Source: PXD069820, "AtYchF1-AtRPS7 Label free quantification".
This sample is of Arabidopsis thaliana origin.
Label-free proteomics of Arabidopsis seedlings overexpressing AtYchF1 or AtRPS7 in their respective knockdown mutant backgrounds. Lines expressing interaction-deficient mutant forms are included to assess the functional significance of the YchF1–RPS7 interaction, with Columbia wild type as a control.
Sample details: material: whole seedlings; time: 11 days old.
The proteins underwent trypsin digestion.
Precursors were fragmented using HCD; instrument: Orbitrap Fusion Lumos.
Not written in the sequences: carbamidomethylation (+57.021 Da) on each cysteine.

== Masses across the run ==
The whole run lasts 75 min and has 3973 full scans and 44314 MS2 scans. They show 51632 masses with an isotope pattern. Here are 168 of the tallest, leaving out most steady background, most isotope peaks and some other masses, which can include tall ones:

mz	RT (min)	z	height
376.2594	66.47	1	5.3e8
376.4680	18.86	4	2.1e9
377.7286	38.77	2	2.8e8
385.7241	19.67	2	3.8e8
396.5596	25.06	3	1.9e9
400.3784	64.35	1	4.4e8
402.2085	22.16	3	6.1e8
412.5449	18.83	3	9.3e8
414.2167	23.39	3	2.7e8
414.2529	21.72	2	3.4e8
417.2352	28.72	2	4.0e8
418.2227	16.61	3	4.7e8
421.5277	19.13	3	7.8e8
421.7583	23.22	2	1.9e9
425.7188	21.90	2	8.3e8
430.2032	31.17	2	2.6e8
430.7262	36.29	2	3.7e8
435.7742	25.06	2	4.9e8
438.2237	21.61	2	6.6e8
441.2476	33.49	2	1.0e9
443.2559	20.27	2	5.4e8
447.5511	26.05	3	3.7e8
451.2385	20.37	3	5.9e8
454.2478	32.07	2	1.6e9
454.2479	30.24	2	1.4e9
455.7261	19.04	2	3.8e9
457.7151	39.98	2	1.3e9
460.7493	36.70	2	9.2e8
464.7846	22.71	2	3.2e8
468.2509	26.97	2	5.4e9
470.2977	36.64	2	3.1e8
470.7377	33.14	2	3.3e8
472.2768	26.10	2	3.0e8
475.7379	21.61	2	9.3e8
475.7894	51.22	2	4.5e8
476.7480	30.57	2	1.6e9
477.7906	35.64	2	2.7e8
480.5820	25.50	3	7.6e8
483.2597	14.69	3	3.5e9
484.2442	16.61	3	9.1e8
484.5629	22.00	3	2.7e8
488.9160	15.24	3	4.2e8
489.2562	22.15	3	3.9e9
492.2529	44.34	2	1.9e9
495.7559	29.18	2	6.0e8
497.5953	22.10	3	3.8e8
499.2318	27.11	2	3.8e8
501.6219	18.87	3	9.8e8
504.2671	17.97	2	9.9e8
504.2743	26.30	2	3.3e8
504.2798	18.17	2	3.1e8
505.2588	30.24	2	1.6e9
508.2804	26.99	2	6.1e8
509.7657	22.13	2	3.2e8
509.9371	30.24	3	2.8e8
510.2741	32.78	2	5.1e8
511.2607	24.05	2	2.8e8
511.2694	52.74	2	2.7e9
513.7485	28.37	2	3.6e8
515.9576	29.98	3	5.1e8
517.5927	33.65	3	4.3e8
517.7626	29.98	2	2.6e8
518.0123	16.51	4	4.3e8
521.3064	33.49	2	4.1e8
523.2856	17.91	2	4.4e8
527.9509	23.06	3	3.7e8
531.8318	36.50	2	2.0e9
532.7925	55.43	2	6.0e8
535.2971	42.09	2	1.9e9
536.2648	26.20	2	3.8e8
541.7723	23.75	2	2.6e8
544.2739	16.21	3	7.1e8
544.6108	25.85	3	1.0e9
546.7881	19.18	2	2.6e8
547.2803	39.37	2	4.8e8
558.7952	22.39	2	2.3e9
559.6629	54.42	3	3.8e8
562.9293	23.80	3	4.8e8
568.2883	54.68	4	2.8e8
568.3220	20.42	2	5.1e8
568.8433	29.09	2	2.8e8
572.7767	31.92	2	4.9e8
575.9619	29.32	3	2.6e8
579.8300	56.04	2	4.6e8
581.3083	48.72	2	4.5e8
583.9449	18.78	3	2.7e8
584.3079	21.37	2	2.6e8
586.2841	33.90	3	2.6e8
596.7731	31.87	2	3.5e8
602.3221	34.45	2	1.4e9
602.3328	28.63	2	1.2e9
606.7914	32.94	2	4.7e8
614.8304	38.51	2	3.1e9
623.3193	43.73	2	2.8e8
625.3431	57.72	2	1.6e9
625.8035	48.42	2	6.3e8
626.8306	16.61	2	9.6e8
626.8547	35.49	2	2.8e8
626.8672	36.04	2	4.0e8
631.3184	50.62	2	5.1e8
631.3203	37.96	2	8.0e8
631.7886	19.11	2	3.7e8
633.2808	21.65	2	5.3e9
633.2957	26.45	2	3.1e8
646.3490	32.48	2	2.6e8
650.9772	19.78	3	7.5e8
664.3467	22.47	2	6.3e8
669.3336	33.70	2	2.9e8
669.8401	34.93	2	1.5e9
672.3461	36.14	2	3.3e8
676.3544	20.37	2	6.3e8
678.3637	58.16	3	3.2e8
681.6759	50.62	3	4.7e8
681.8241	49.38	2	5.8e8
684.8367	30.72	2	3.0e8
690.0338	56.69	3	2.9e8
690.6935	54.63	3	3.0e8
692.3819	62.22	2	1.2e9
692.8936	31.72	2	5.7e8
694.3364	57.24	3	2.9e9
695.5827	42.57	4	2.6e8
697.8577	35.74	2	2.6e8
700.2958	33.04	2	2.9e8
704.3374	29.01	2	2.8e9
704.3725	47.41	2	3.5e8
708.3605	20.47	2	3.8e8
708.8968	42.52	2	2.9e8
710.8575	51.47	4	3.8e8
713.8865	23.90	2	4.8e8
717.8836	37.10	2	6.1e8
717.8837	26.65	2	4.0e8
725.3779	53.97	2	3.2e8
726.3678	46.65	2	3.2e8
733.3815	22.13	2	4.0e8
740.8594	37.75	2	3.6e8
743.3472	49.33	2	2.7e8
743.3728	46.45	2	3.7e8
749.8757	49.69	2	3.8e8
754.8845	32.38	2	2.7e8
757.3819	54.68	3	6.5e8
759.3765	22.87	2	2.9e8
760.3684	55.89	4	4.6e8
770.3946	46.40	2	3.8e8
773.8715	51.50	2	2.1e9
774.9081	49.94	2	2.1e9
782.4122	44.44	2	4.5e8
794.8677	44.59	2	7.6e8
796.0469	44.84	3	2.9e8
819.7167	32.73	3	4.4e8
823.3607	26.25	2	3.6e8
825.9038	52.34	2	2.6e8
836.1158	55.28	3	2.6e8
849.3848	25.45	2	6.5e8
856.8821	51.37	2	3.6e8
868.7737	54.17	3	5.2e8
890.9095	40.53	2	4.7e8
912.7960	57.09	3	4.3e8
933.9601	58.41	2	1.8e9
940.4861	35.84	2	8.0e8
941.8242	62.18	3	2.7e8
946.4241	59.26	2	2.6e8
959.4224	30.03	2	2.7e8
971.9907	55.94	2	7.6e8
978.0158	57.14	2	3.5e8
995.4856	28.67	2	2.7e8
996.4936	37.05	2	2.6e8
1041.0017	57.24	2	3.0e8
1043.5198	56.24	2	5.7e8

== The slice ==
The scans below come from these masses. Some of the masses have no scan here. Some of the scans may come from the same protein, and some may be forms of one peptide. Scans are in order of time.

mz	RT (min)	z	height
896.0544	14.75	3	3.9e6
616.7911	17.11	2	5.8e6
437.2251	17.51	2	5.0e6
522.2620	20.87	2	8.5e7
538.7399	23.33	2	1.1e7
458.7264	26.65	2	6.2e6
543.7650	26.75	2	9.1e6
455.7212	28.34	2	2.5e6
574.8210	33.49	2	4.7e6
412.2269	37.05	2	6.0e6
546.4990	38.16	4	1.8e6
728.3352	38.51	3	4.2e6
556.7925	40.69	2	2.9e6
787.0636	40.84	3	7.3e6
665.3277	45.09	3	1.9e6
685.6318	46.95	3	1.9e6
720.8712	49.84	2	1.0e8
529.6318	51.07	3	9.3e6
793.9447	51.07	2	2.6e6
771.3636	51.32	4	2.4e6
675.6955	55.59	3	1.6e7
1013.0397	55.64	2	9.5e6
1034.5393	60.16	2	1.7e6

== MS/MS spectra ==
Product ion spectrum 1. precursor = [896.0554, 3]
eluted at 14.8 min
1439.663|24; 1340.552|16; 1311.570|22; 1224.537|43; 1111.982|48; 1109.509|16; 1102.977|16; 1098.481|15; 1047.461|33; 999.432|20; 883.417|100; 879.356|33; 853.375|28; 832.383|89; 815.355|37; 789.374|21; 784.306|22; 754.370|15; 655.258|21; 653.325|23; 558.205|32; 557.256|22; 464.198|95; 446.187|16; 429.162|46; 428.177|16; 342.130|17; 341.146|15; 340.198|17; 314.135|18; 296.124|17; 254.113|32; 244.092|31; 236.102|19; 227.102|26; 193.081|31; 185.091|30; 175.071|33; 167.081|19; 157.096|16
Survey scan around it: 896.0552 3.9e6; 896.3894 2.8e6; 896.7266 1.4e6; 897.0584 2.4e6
Peak assignments:
y2 193.081
y5 464.198
b3 340.198
b6 653.325
b7 754.370
b8 883.417
b10 1109.509
b11 1224.537
b12 1311.570
b13 1439.663
b19(2+) 1047.461
b20(2+) 1111.982
y2-H2O 175.071
y5-H2O 446.187
b20-H2O(2+) 1102.977
int. PS-CO 157.096
int. PS-H2O 167.081
int. PS 185.091
int. EP 227.102
int. PSE-H2O 296.124
int. PSE 314.135
int. PED 342.130
int. NPSE 428.177
int. PEDS 429.162
int. PEDSK 557.256
int. PSEDE 558.205
int. PEPSED 655.258
Suggested sequence: KPNPSETEPEDSKPEPSEDEPSSSS [90%]

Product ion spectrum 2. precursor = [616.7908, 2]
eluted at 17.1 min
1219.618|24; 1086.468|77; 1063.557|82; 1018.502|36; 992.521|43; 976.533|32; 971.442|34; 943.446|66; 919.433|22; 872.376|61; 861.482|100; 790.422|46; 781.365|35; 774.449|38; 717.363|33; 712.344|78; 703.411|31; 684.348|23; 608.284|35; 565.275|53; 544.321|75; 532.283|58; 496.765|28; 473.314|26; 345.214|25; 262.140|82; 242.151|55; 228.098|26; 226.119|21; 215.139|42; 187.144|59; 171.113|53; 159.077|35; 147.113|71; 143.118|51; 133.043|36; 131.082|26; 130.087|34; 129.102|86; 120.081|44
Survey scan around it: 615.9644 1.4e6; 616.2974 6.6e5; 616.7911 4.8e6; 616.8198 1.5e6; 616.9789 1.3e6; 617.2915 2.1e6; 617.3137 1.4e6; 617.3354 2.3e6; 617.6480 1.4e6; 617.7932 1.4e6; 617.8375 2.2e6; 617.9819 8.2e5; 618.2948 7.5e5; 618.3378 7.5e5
Peak assignments:
y1 147.113
y2 262.140
b5 565.275
b6 712.344
b7 872.376
b8 971.442
b9 1086.468
y1-H2O 129.102
y1-NH3 130.087
a6 684.348
a8 943.446
parent-NH3(2+) 608.284
imm. F 120.081
imm. C(cam) 133.043
Suggested sequence: RSGTYFCVDK [99%]

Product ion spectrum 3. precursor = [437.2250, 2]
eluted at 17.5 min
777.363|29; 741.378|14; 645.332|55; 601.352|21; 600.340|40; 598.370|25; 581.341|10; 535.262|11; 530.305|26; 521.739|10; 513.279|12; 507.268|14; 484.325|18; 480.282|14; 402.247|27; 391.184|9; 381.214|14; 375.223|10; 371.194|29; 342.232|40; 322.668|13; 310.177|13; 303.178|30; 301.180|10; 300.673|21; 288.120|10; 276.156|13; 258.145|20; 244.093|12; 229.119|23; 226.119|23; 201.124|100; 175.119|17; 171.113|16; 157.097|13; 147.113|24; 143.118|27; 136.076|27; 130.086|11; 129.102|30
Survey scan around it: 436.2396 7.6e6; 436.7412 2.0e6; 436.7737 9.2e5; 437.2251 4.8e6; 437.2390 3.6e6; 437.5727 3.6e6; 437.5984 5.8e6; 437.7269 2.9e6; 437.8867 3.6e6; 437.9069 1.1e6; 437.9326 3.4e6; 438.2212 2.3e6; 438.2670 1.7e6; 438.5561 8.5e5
Peak assignments:
y1 175.119
y3 303.178
y4 402.247
y5 530.305
y6 645.332
b2 229.119
y5-NH3 513.279
a2 201.124
Suggested sequence: DLDQVAGR [99%]

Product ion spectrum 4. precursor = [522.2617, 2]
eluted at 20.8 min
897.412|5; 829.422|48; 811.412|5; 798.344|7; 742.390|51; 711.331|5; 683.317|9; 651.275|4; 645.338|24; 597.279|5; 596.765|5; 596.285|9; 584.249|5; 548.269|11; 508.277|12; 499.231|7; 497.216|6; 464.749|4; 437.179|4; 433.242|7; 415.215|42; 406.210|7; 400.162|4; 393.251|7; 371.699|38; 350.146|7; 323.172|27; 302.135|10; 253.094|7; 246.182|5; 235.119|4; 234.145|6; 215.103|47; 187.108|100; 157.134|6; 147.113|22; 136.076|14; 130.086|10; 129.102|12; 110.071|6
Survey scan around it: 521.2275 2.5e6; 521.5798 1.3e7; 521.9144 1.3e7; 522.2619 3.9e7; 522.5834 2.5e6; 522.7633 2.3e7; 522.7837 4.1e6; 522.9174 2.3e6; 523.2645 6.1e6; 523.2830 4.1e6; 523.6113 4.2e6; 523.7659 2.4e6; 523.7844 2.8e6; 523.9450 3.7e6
Peak assignments:
y1 147.113
y2 246.182
y3 393.251
y4 508.277
y5 645.338
y5(2+) 323.172
y6 742.390
y6(2+) 371.699
y7 829.422
y7(2+) 415.215
y8(2+) 464.749
b2 215.103
b3 302.135
b6 651.275
b7 798.344
b8 897.412
y1-H2O 129.102
y1-NH3 130.086
y7-H2O 811.412
y7-H2O(2+) 406.210
a2 187.108
int. PH 235.119
int. HD 253.094
int. PHD 350.146
int. HDF 400.162
int. SPHD 437.179
int. PHDF 497.216
int. HDFV 499.231
int. PHDFV 596.285
imm. H 110.071
Suggested sequence: DVSPHDFVK [99%]

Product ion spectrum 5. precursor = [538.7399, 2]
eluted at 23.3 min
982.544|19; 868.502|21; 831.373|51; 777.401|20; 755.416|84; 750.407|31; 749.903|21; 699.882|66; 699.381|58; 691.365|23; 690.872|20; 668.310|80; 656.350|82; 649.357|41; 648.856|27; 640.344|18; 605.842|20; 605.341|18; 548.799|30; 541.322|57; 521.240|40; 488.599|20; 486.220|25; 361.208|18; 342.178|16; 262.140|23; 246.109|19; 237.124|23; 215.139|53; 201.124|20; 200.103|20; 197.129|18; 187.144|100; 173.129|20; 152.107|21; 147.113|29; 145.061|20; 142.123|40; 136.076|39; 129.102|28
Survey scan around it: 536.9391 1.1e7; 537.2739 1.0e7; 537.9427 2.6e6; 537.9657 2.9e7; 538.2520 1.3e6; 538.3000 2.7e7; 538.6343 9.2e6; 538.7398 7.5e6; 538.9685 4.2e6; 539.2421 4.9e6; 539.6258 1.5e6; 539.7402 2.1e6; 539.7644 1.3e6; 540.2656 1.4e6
Peak assignments:
y1 147.113
y2 262.140
y3 361.208
y4 521.240
y5 668.310
y6 831.373
b2 145.061
b3 246.109
y1-H2O 129.102
y8-H2O(2+) 486.220
imm. Y 136.076
Suggested sequence: SGTYFCVDK [99%]
Probably mixed in: LTTSLNNLVDTHRK/3 at m/z 537.97, with b2 215.139, y4 541.322, y5 656.350, y6 755.416, y7 868.502, y8 982.544

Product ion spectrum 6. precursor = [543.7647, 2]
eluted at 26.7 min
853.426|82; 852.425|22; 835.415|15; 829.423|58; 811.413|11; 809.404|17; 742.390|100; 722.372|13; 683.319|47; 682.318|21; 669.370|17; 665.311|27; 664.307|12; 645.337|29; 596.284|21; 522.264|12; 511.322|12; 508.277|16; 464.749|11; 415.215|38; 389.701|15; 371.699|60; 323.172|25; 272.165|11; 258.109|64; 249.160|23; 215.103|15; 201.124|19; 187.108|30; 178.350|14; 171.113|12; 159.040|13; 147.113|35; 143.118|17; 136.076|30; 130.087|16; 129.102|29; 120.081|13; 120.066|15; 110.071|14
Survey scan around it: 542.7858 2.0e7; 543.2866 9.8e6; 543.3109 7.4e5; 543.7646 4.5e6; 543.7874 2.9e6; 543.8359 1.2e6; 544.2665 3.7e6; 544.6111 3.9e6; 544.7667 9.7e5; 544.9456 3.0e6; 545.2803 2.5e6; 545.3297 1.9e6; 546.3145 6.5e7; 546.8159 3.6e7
Compared with scan 4, this peptide measures about 43.01 Da heavier. Shared peaks include scan 4's y4, y5, y5(2+), y6, y6(2+), y7, y7(2+) and y8(2+). Moved by the same mass: that scan's b2 to 258.109.
Peak assignments:
y1 147.113
y4 508.277
y5 645.337
y5(2+) 323.172
y6 742.390
y6(2+) 371.699
y7 829.423
y7(2+) 415.215
y8(2+) 464.749
b1 159.040
b2 258.109
y1-H2O 129.102
y1-NH3 130.087
y7-H2O 811.413
int. VS 187.108
int. PHDFV 596.284
imm. H 110.071
imm. F 120.081
Suggested sequence: (carb)-DVSPHDFVK [85%]; anything else [15%]

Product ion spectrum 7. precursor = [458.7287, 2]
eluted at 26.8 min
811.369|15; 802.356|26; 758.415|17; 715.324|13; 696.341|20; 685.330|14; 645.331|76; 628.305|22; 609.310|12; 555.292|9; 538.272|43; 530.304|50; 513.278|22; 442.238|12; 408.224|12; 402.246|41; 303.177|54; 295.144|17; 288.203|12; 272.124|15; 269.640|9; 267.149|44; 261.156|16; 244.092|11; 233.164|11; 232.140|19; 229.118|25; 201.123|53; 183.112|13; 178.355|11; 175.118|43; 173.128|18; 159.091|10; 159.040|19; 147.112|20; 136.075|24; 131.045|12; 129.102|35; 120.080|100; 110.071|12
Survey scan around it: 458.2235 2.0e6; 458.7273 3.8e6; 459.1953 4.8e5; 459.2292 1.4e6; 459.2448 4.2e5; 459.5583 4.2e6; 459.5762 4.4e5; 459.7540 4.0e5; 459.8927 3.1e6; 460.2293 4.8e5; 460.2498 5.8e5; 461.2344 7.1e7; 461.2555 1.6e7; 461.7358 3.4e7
Compared with scan 3, the neutral mass is about 43.01 Da heavier. Shared peaks include that scan's y1, y3, y4, y5 and y6. Shifted by that mass: scan 3's b2 to 272.124.
Peak assignments:
y1 175.118
y2 232.140
y3 303.177
y4 402.246
y5 530.304
y6 645.331
y7 758.415
b1 159.040
b2 272.124
y5-NH3 513.278
y6-NH3 628.305
a1 131.045
Suggested sequence: (carb)-DLDQVAGR [90%]

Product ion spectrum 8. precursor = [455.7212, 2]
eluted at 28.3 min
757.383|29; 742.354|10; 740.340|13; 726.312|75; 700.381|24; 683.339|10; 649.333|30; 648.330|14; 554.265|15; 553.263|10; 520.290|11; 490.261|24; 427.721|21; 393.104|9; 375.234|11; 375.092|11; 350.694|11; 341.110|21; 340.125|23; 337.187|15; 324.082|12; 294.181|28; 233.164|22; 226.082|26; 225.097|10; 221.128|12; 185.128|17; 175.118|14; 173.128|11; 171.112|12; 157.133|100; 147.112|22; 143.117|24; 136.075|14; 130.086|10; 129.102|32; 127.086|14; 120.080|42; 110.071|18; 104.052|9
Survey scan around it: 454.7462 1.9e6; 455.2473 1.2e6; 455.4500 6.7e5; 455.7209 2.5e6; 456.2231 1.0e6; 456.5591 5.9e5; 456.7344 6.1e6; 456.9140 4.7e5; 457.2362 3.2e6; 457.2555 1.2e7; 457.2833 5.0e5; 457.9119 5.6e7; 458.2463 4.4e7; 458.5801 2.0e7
Peak assignments:
y1 147.112
y2 294.181
y4 554.265
y6 726.312
b2 185.128
y1-H2O 129.102
y1-NH3 130.086
a2 157.133
imm. M 104.052
imm. F 120.080
Suggested sequence: AIGDMEFK [98%]

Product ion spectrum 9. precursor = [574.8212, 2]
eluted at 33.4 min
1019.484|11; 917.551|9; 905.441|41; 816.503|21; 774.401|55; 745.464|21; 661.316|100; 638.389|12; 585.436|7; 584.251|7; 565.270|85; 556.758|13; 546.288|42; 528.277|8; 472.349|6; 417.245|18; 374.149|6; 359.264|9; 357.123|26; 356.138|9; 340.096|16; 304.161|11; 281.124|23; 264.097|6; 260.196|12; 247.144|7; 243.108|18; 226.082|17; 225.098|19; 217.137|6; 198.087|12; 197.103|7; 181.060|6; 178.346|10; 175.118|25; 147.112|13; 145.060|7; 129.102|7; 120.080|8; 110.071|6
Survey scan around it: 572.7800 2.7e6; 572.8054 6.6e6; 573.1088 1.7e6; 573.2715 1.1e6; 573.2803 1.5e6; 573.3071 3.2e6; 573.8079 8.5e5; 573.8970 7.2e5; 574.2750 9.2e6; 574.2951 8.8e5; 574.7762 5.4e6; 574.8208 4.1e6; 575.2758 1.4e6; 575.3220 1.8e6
Peak assignments:
y1 147.112
y2 260.196
y3 359.264
y4 472.349
y5 585.436
y6 745.464
y7 816.503
y8 917.551
b2 145.060
y1-H2O 129.102
Suggested sequence: GSSTACIIVLK [90%]
Probably mixed in: QNMLDEIER/2 at m/z 574.27, with y1 175.118, b2 243.108, y2 304.161, b3 374.149, y3 417.245, y4 546.288, y5 661.316, y6 774.401, y7 905.441, y8 1019.484

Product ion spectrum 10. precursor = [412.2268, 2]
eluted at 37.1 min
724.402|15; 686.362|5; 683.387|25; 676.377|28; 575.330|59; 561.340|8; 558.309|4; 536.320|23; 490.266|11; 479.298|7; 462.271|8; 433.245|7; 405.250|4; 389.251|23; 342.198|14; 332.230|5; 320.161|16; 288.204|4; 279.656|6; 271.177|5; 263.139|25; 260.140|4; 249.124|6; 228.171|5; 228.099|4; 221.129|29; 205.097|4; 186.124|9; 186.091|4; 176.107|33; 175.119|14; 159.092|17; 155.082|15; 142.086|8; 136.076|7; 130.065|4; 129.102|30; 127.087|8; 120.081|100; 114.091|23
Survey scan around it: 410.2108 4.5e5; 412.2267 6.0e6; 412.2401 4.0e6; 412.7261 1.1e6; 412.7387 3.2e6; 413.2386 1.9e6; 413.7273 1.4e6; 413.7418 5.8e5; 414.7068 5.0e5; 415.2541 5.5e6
Peak assignments:
y1 175.119
y3 433.245
y4 490.266
imm. Y 136.076
Suggested sequence: IYGGSK(carb)R [20%]; (carb)-IYGGSKR [20%]; anything else [60%]

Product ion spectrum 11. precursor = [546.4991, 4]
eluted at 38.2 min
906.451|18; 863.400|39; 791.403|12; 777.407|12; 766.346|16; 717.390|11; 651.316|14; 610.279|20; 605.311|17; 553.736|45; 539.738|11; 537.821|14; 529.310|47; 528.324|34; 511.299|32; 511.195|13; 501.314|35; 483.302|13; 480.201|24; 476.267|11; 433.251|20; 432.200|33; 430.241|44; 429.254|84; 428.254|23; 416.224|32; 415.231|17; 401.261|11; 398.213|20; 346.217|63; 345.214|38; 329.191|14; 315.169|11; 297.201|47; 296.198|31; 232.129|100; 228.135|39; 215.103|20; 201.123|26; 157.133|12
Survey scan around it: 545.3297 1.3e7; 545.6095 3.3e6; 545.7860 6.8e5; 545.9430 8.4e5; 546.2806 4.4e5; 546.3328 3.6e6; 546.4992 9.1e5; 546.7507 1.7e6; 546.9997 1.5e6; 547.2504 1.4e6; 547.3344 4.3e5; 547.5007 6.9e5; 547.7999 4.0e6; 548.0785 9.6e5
Peak assignments:
y6 651.316
y7 766.346
y8 863.400
y8(2+) 432.200
b7(2+) 480.201
b8(2+) 553.736
b9(2+) 610.279
Suggested sequence: KECHCMLFLTPDNDFAGK [90%]

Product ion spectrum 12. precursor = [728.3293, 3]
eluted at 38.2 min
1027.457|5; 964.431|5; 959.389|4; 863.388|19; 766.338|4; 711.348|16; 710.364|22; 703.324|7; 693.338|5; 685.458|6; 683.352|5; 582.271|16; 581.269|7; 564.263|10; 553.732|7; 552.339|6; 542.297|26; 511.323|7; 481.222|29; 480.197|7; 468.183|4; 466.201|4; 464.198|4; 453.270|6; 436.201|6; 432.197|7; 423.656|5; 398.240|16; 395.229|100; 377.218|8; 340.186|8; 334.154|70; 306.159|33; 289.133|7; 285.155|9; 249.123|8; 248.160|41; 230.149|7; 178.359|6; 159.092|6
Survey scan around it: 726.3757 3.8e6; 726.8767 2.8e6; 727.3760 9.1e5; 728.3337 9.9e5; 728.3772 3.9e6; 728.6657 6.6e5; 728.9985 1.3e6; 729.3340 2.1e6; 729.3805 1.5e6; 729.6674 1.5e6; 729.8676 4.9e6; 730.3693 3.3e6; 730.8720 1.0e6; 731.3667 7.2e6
Same neutral mass as scan 11, at another charge and at about the same time. The peaks in common include scan 11's b7(2+), b8(2+), y7, y8 and y8(2+).
Peak assignments:
y7 766.338
y8 863.388
y8(2+) 432.197
y9 964.431
b6(2+) 423.656
b7 959.389
b7(2+) 480.197
b8(2+) 553.732
a2 230.149
Suggested sequence: KECHCMLFLTPDNDFAGK [90%]

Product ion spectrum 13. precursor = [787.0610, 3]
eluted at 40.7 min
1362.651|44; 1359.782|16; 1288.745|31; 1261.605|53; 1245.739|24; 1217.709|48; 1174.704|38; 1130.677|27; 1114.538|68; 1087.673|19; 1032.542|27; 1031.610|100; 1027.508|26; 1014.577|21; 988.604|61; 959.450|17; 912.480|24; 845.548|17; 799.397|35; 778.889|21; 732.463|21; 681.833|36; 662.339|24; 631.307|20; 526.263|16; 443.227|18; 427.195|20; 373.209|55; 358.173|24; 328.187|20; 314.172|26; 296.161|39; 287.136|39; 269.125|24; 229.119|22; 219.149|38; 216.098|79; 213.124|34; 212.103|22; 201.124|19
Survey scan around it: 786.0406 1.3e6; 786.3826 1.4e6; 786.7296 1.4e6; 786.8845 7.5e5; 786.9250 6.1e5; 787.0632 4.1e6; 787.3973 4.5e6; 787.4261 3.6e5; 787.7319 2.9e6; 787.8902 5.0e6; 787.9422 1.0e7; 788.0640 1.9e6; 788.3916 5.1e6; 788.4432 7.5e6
Peak assignments: none made
Suggested sequence: no reliable match

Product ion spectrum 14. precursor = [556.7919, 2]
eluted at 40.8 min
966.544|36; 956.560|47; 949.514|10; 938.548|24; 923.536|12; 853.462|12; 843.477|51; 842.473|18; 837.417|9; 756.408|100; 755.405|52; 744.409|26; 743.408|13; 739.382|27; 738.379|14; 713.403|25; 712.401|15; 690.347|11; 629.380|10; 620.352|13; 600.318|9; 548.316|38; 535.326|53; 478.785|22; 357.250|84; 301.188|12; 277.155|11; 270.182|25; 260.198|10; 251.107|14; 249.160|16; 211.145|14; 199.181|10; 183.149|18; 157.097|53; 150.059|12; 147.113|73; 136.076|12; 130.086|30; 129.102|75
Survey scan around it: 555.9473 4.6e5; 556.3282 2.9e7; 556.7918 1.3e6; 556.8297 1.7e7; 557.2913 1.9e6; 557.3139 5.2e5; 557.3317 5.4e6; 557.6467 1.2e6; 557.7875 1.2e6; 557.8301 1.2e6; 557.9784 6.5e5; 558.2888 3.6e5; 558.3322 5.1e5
Peak assignments:
y1 150.059
y2 251.107
b5 620.352
Suggested sequence: HILQQLETM [50%]; anything else [50%]

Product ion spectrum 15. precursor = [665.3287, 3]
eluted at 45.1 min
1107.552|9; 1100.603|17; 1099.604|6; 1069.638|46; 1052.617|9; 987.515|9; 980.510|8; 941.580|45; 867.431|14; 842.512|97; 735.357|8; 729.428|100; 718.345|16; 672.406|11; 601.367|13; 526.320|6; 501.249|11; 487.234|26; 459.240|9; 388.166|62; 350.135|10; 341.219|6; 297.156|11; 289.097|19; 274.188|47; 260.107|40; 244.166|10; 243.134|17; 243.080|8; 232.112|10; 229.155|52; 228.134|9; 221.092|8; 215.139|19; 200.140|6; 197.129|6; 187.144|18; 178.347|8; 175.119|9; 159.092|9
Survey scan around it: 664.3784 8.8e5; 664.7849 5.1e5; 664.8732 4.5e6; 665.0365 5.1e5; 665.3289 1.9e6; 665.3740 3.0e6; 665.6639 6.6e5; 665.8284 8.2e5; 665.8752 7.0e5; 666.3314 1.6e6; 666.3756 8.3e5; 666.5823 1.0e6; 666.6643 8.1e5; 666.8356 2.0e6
Peak assignments:
y9 1107.552
y12(2+) 718.345
b2 243.134
y15-NH3(2+) 867.431
a2 215.139
Suggested sequence: LELTTPACPVKDMFENK via the M+1 peak [45%]; anything else [55%]

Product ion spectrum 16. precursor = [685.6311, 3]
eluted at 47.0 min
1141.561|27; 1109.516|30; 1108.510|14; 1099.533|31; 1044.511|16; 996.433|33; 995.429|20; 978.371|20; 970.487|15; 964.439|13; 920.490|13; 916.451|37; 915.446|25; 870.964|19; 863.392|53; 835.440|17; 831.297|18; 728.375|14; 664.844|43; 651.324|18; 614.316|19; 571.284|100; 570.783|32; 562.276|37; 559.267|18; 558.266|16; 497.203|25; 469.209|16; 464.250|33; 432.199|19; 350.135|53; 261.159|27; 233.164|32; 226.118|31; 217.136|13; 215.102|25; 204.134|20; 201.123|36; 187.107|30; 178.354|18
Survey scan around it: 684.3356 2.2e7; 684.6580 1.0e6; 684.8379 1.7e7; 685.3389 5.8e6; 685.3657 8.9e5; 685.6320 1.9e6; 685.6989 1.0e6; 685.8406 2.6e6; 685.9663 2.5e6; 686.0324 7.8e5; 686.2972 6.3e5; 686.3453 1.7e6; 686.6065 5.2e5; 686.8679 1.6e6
Relative to scan 12, the neutral mass is about 128.09 Da lighter. Recurring here: that scan's y8, y8(2+) and y9. Shifted by that mass: that scan's b7 to 831.297 (b6 here).
Peak assignments:
y2 204.134
y8 863.392
y8(2+) 432.199
y9 964.439
b6 831.297
b7 978.371
y2-NH3 187.107
Suggested sequence: ECHCMLFLTPDNDFAGK [90%]

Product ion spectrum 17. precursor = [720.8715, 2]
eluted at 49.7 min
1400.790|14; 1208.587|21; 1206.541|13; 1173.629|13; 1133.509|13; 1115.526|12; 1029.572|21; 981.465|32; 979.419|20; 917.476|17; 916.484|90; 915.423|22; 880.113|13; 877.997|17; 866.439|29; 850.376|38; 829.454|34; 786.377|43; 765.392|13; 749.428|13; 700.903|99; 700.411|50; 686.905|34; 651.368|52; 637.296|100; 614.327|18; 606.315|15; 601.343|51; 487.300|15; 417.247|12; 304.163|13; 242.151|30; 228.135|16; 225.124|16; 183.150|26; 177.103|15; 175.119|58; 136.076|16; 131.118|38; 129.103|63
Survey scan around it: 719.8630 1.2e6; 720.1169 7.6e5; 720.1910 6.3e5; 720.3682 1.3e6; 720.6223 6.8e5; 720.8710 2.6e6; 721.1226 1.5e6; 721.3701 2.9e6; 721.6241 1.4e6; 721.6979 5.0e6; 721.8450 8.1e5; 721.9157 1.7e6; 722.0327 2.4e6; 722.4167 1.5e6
Peak assignments: none made
Suggested sequence: unknown

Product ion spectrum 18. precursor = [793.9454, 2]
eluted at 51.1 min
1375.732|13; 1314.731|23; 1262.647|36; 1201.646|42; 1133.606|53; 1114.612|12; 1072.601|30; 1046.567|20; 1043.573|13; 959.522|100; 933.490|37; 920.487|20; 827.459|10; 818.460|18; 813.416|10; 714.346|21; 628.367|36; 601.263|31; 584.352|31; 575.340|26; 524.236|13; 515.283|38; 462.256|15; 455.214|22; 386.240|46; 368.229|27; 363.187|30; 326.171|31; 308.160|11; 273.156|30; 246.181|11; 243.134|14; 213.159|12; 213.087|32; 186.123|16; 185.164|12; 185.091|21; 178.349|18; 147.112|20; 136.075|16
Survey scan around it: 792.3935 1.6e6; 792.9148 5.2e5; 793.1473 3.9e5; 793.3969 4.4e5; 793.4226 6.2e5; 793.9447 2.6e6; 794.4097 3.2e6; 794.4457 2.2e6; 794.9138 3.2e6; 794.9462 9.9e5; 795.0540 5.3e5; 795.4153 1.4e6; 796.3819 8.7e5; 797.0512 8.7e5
Peak assignments:
y1 147.112
y2 246.181
y5 575.340
y8 959.522
y9 1072.601
y10 1201.646
y11 1314.731
b3 273.156
b4 386.240
b5 515.283
b6 628.367
b4-H2O 368.229
int. IV-CO 185.164
int. GK 186.123
int. IV 213.159
int. IE 243.134
int. PTWTD 601.263
int. PTWTDI 714.346
Suggested sequence: SGKIELPTWTDIVK [99%]
Probably mixed in: DPLESIDSGVLVSEK/2 at m/z 794.41, with b2 213.087, b3 326.171, y3 363.187, b4 455.214, y4 462.256, y8 818.460, y9 933.490, y10 1046.567, y11 1133.606, y12 1262.647, y13 1375.732

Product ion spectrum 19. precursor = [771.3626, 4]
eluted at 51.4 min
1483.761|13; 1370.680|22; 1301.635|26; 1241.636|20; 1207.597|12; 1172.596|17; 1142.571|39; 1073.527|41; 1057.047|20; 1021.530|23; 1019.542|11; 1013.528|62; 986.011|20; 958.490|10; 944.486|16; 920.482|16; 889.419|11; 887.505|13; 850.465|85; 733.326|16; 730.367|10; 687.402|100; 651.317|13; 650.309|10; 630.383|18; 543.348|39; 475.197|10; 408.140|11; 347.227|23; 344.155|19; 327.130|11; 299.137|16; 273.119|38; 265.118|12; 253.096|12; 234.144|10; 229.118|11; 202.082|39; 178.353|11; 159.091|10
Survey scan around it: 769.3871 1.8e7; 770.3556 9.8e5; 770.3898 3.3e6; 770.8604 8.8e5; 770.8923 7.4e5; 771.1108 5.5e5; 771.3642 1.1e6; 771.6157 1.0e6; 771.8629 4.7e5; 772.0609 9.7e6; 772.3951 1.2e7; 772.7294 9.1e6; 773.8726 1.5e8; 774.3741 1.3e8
Peak assignments:
y7 733.326
y9 889.419
Suggested sequence: ATMEDAHAAILDLDDKTSFFGVYDGHGGK via the M+1 peak [40%]; anything else [60%]

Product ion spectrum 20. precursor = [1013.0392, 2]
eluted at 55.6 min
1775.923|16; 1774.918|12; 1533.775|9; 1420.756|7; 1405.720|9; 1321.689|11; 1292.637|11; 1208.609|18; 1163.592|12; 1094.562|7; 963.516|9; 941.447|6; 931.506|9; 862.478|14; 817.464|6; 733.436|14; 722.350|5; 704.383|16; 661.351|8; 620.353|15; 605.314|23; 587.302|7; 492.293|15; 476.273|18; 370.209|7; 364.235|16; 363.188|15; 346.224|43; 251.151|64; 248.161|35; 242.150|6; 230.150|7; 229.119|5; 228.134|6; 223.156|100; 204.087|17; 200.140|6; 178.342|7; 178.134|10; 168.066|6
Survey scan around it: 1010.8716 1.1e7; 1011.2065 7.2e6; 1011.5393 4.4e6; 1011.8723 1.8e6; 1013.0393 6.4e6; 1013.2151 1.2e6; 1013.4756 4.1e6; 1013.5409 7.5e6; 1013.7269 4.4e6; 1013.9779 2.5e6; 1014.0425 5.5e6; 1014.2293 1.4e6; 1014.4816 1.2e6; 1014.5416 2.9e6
Peak assignments:
y2 248.161
y3 363.188
y4 476.273
y5 605.314
y6 704.383
y7 817.464
y8 931.506
y10 1163.592
y11 1292.637
y12 1405.720
y13 1533.775
y15 1774.918
b2 251.151
b3 364.235
b4 492.293
b5 620.353
b6 733.436
b7 862.478
b8 963.516
b9 1094.562
b10 1208.609
b11 1321.689
b11(2+) 661.351
b12 1420.756
y2-H2O 230.150
y5-H2O 587.302
b3-H2O 346.224
a2 223.156
int. NI-CO 200.140
int. NI 228.134
int. VE 229.119
int. LQ 242.150
int. LQQ 370.209
y15+i 1775.923
Suggested sequence: HILQQLETMNIVELDTK [99%]

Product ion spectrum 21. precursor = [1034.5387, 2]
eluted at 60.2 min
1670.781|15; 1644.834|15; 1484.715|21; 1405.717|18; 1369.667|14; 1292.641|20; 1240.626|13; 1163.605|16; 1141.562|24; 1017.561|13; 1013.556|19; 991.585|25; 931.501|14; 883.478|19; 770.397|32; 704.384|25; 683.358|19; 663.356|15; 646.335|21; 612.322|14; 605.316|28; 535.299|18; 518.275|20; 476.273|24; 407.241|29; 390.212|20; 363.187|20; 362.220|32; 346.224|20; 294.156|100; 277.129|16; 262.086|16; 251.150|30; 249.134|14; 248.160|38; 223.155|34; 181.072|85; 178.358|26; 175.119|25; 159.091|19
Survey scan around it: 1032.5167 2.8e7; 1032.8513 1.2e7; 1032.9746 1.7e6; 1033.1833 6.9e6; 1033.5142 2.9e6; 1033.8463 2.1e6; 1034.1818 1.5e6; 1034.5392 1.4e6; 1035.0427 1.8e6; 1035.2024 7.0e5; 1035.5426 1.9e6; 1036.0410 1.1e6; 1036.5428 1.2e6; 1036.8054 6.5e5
Compared with scan 20, the neutral mass is about 43.00 Da heavier. Recurring here: scan 20's y3, y4, y5, y6, y8, y10, y11 and y12. Shifted by that mass: that scan's b2 to 294.156, b3 to 407.241, b4 to 535.299, b5 to 663.356.
Peak assignments:
y2 248.160
y3 363.187
y4 476.273
y5 605.316
y6 704.384
y8 931.501
y10 1163.605
y11 1292.641
y12 1405.717
b1 181.072
b2 294.156
b3 407.241
b4 535.299
b5 663.356
y14-NH3 1644.834
b4-NH3 518.275
b5-NH3 646.335
Suggested sequence: (carb)-HILQQLETMNIVELDTK [90%]

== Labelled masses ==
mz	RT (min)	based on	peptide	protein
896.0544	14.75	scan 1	KPNPSETEPEDSKPEPSEDEPSSSS	PPC4-2
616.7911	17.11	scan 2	RSGTYFCVDK	FTRC
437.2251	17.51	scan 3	DLDQVAGR	RPS19A (or a close relative)
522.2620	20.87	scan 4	DVSPHDFVK	RPS19A (or a close relative)
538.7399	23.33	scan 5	SGTYFCVDK	FTRC
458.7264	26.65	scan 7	(carb)-DLDQVAGR	RPS19A (or a close relative)
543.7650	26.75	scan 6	(carb)-DVSPHDFVK	RPS19A (or a close relative)
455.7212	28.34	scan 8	AIGDMEFK	PPC4-2 (or a close relative)
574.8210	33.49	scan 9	GSSTACIIVLK	At5g66720
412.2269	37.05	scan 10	IYGGSK(carb)R (only a guess)	RPS19A (or a close relative), if the peptide is right
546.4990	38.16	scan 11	KECHCMLFLTPDNDFAGK	FTRC
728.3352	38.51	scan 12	KECHCMLFLTPDNDFAGK	FTRC
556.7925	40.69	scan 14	HILQQLETM (only a guess)	RPS19A (or a close relative), if the peptide is right
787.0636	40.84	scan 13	unknown	-
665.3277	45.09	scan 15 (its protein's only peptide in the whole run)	LELTTPACPVKDMFENK via the M+1 peak (only a guess)	HCF101, if the peptide is right (rests on one peptide)
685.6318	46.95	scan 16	ECHCMLFLTPDNDFAGK	FTRC
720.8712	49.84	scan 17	unknown	-
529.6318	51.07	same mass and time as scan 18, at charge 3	SGKIELPTWTDIVK	RPS19A
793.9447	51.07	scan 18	SGKIELPTWTDIVK	RPS19A
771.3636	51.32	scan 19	ATMEDAHAAILDLDDKTSFFGVYDGHGGK via the M+1 peak (only a guess)	PPC4-2, if the peptide is right
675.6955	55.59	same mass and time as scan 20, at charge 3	HILQQLETMNIVELDTK	RPS19A
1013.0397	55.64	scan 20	HILQQLETMNIVELDTK	RPS19A
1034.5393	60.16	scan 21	(carb)-HILQQLETMNIVELDTK	RPS19A

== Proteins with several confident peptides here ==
- Scans 1 and 8: 2 peptides of Probable protein phosphatase 2C 21 (PPC4-2, O81716). These scans cover residues 230-237 and 331-355 of its 355 residues. 1 of the peptides could also come from a close relative. Scan 19 may belong here too.
- Scans 2, 5, 11, 12 and 16: 4 peptides of Ferredoxin-thioredoxin reductase catalytic chain, chloroplastic (FTRC, Q9SJ89). These scans cover residues 54-63 and 113-130 of its 146 residues.
- Scans 3, 4, 6, 7, 18, 20 and 21: 4 peptides of Small ribosomal subunit protein eS19z (RPS19A, Q9SGA6). These scans cover residues 9-17, 26-39, 103-119 and 131-138 of its 143 residues. 2 of the peptides could also come from a close relative. Scans 10 and 14 may belong here too.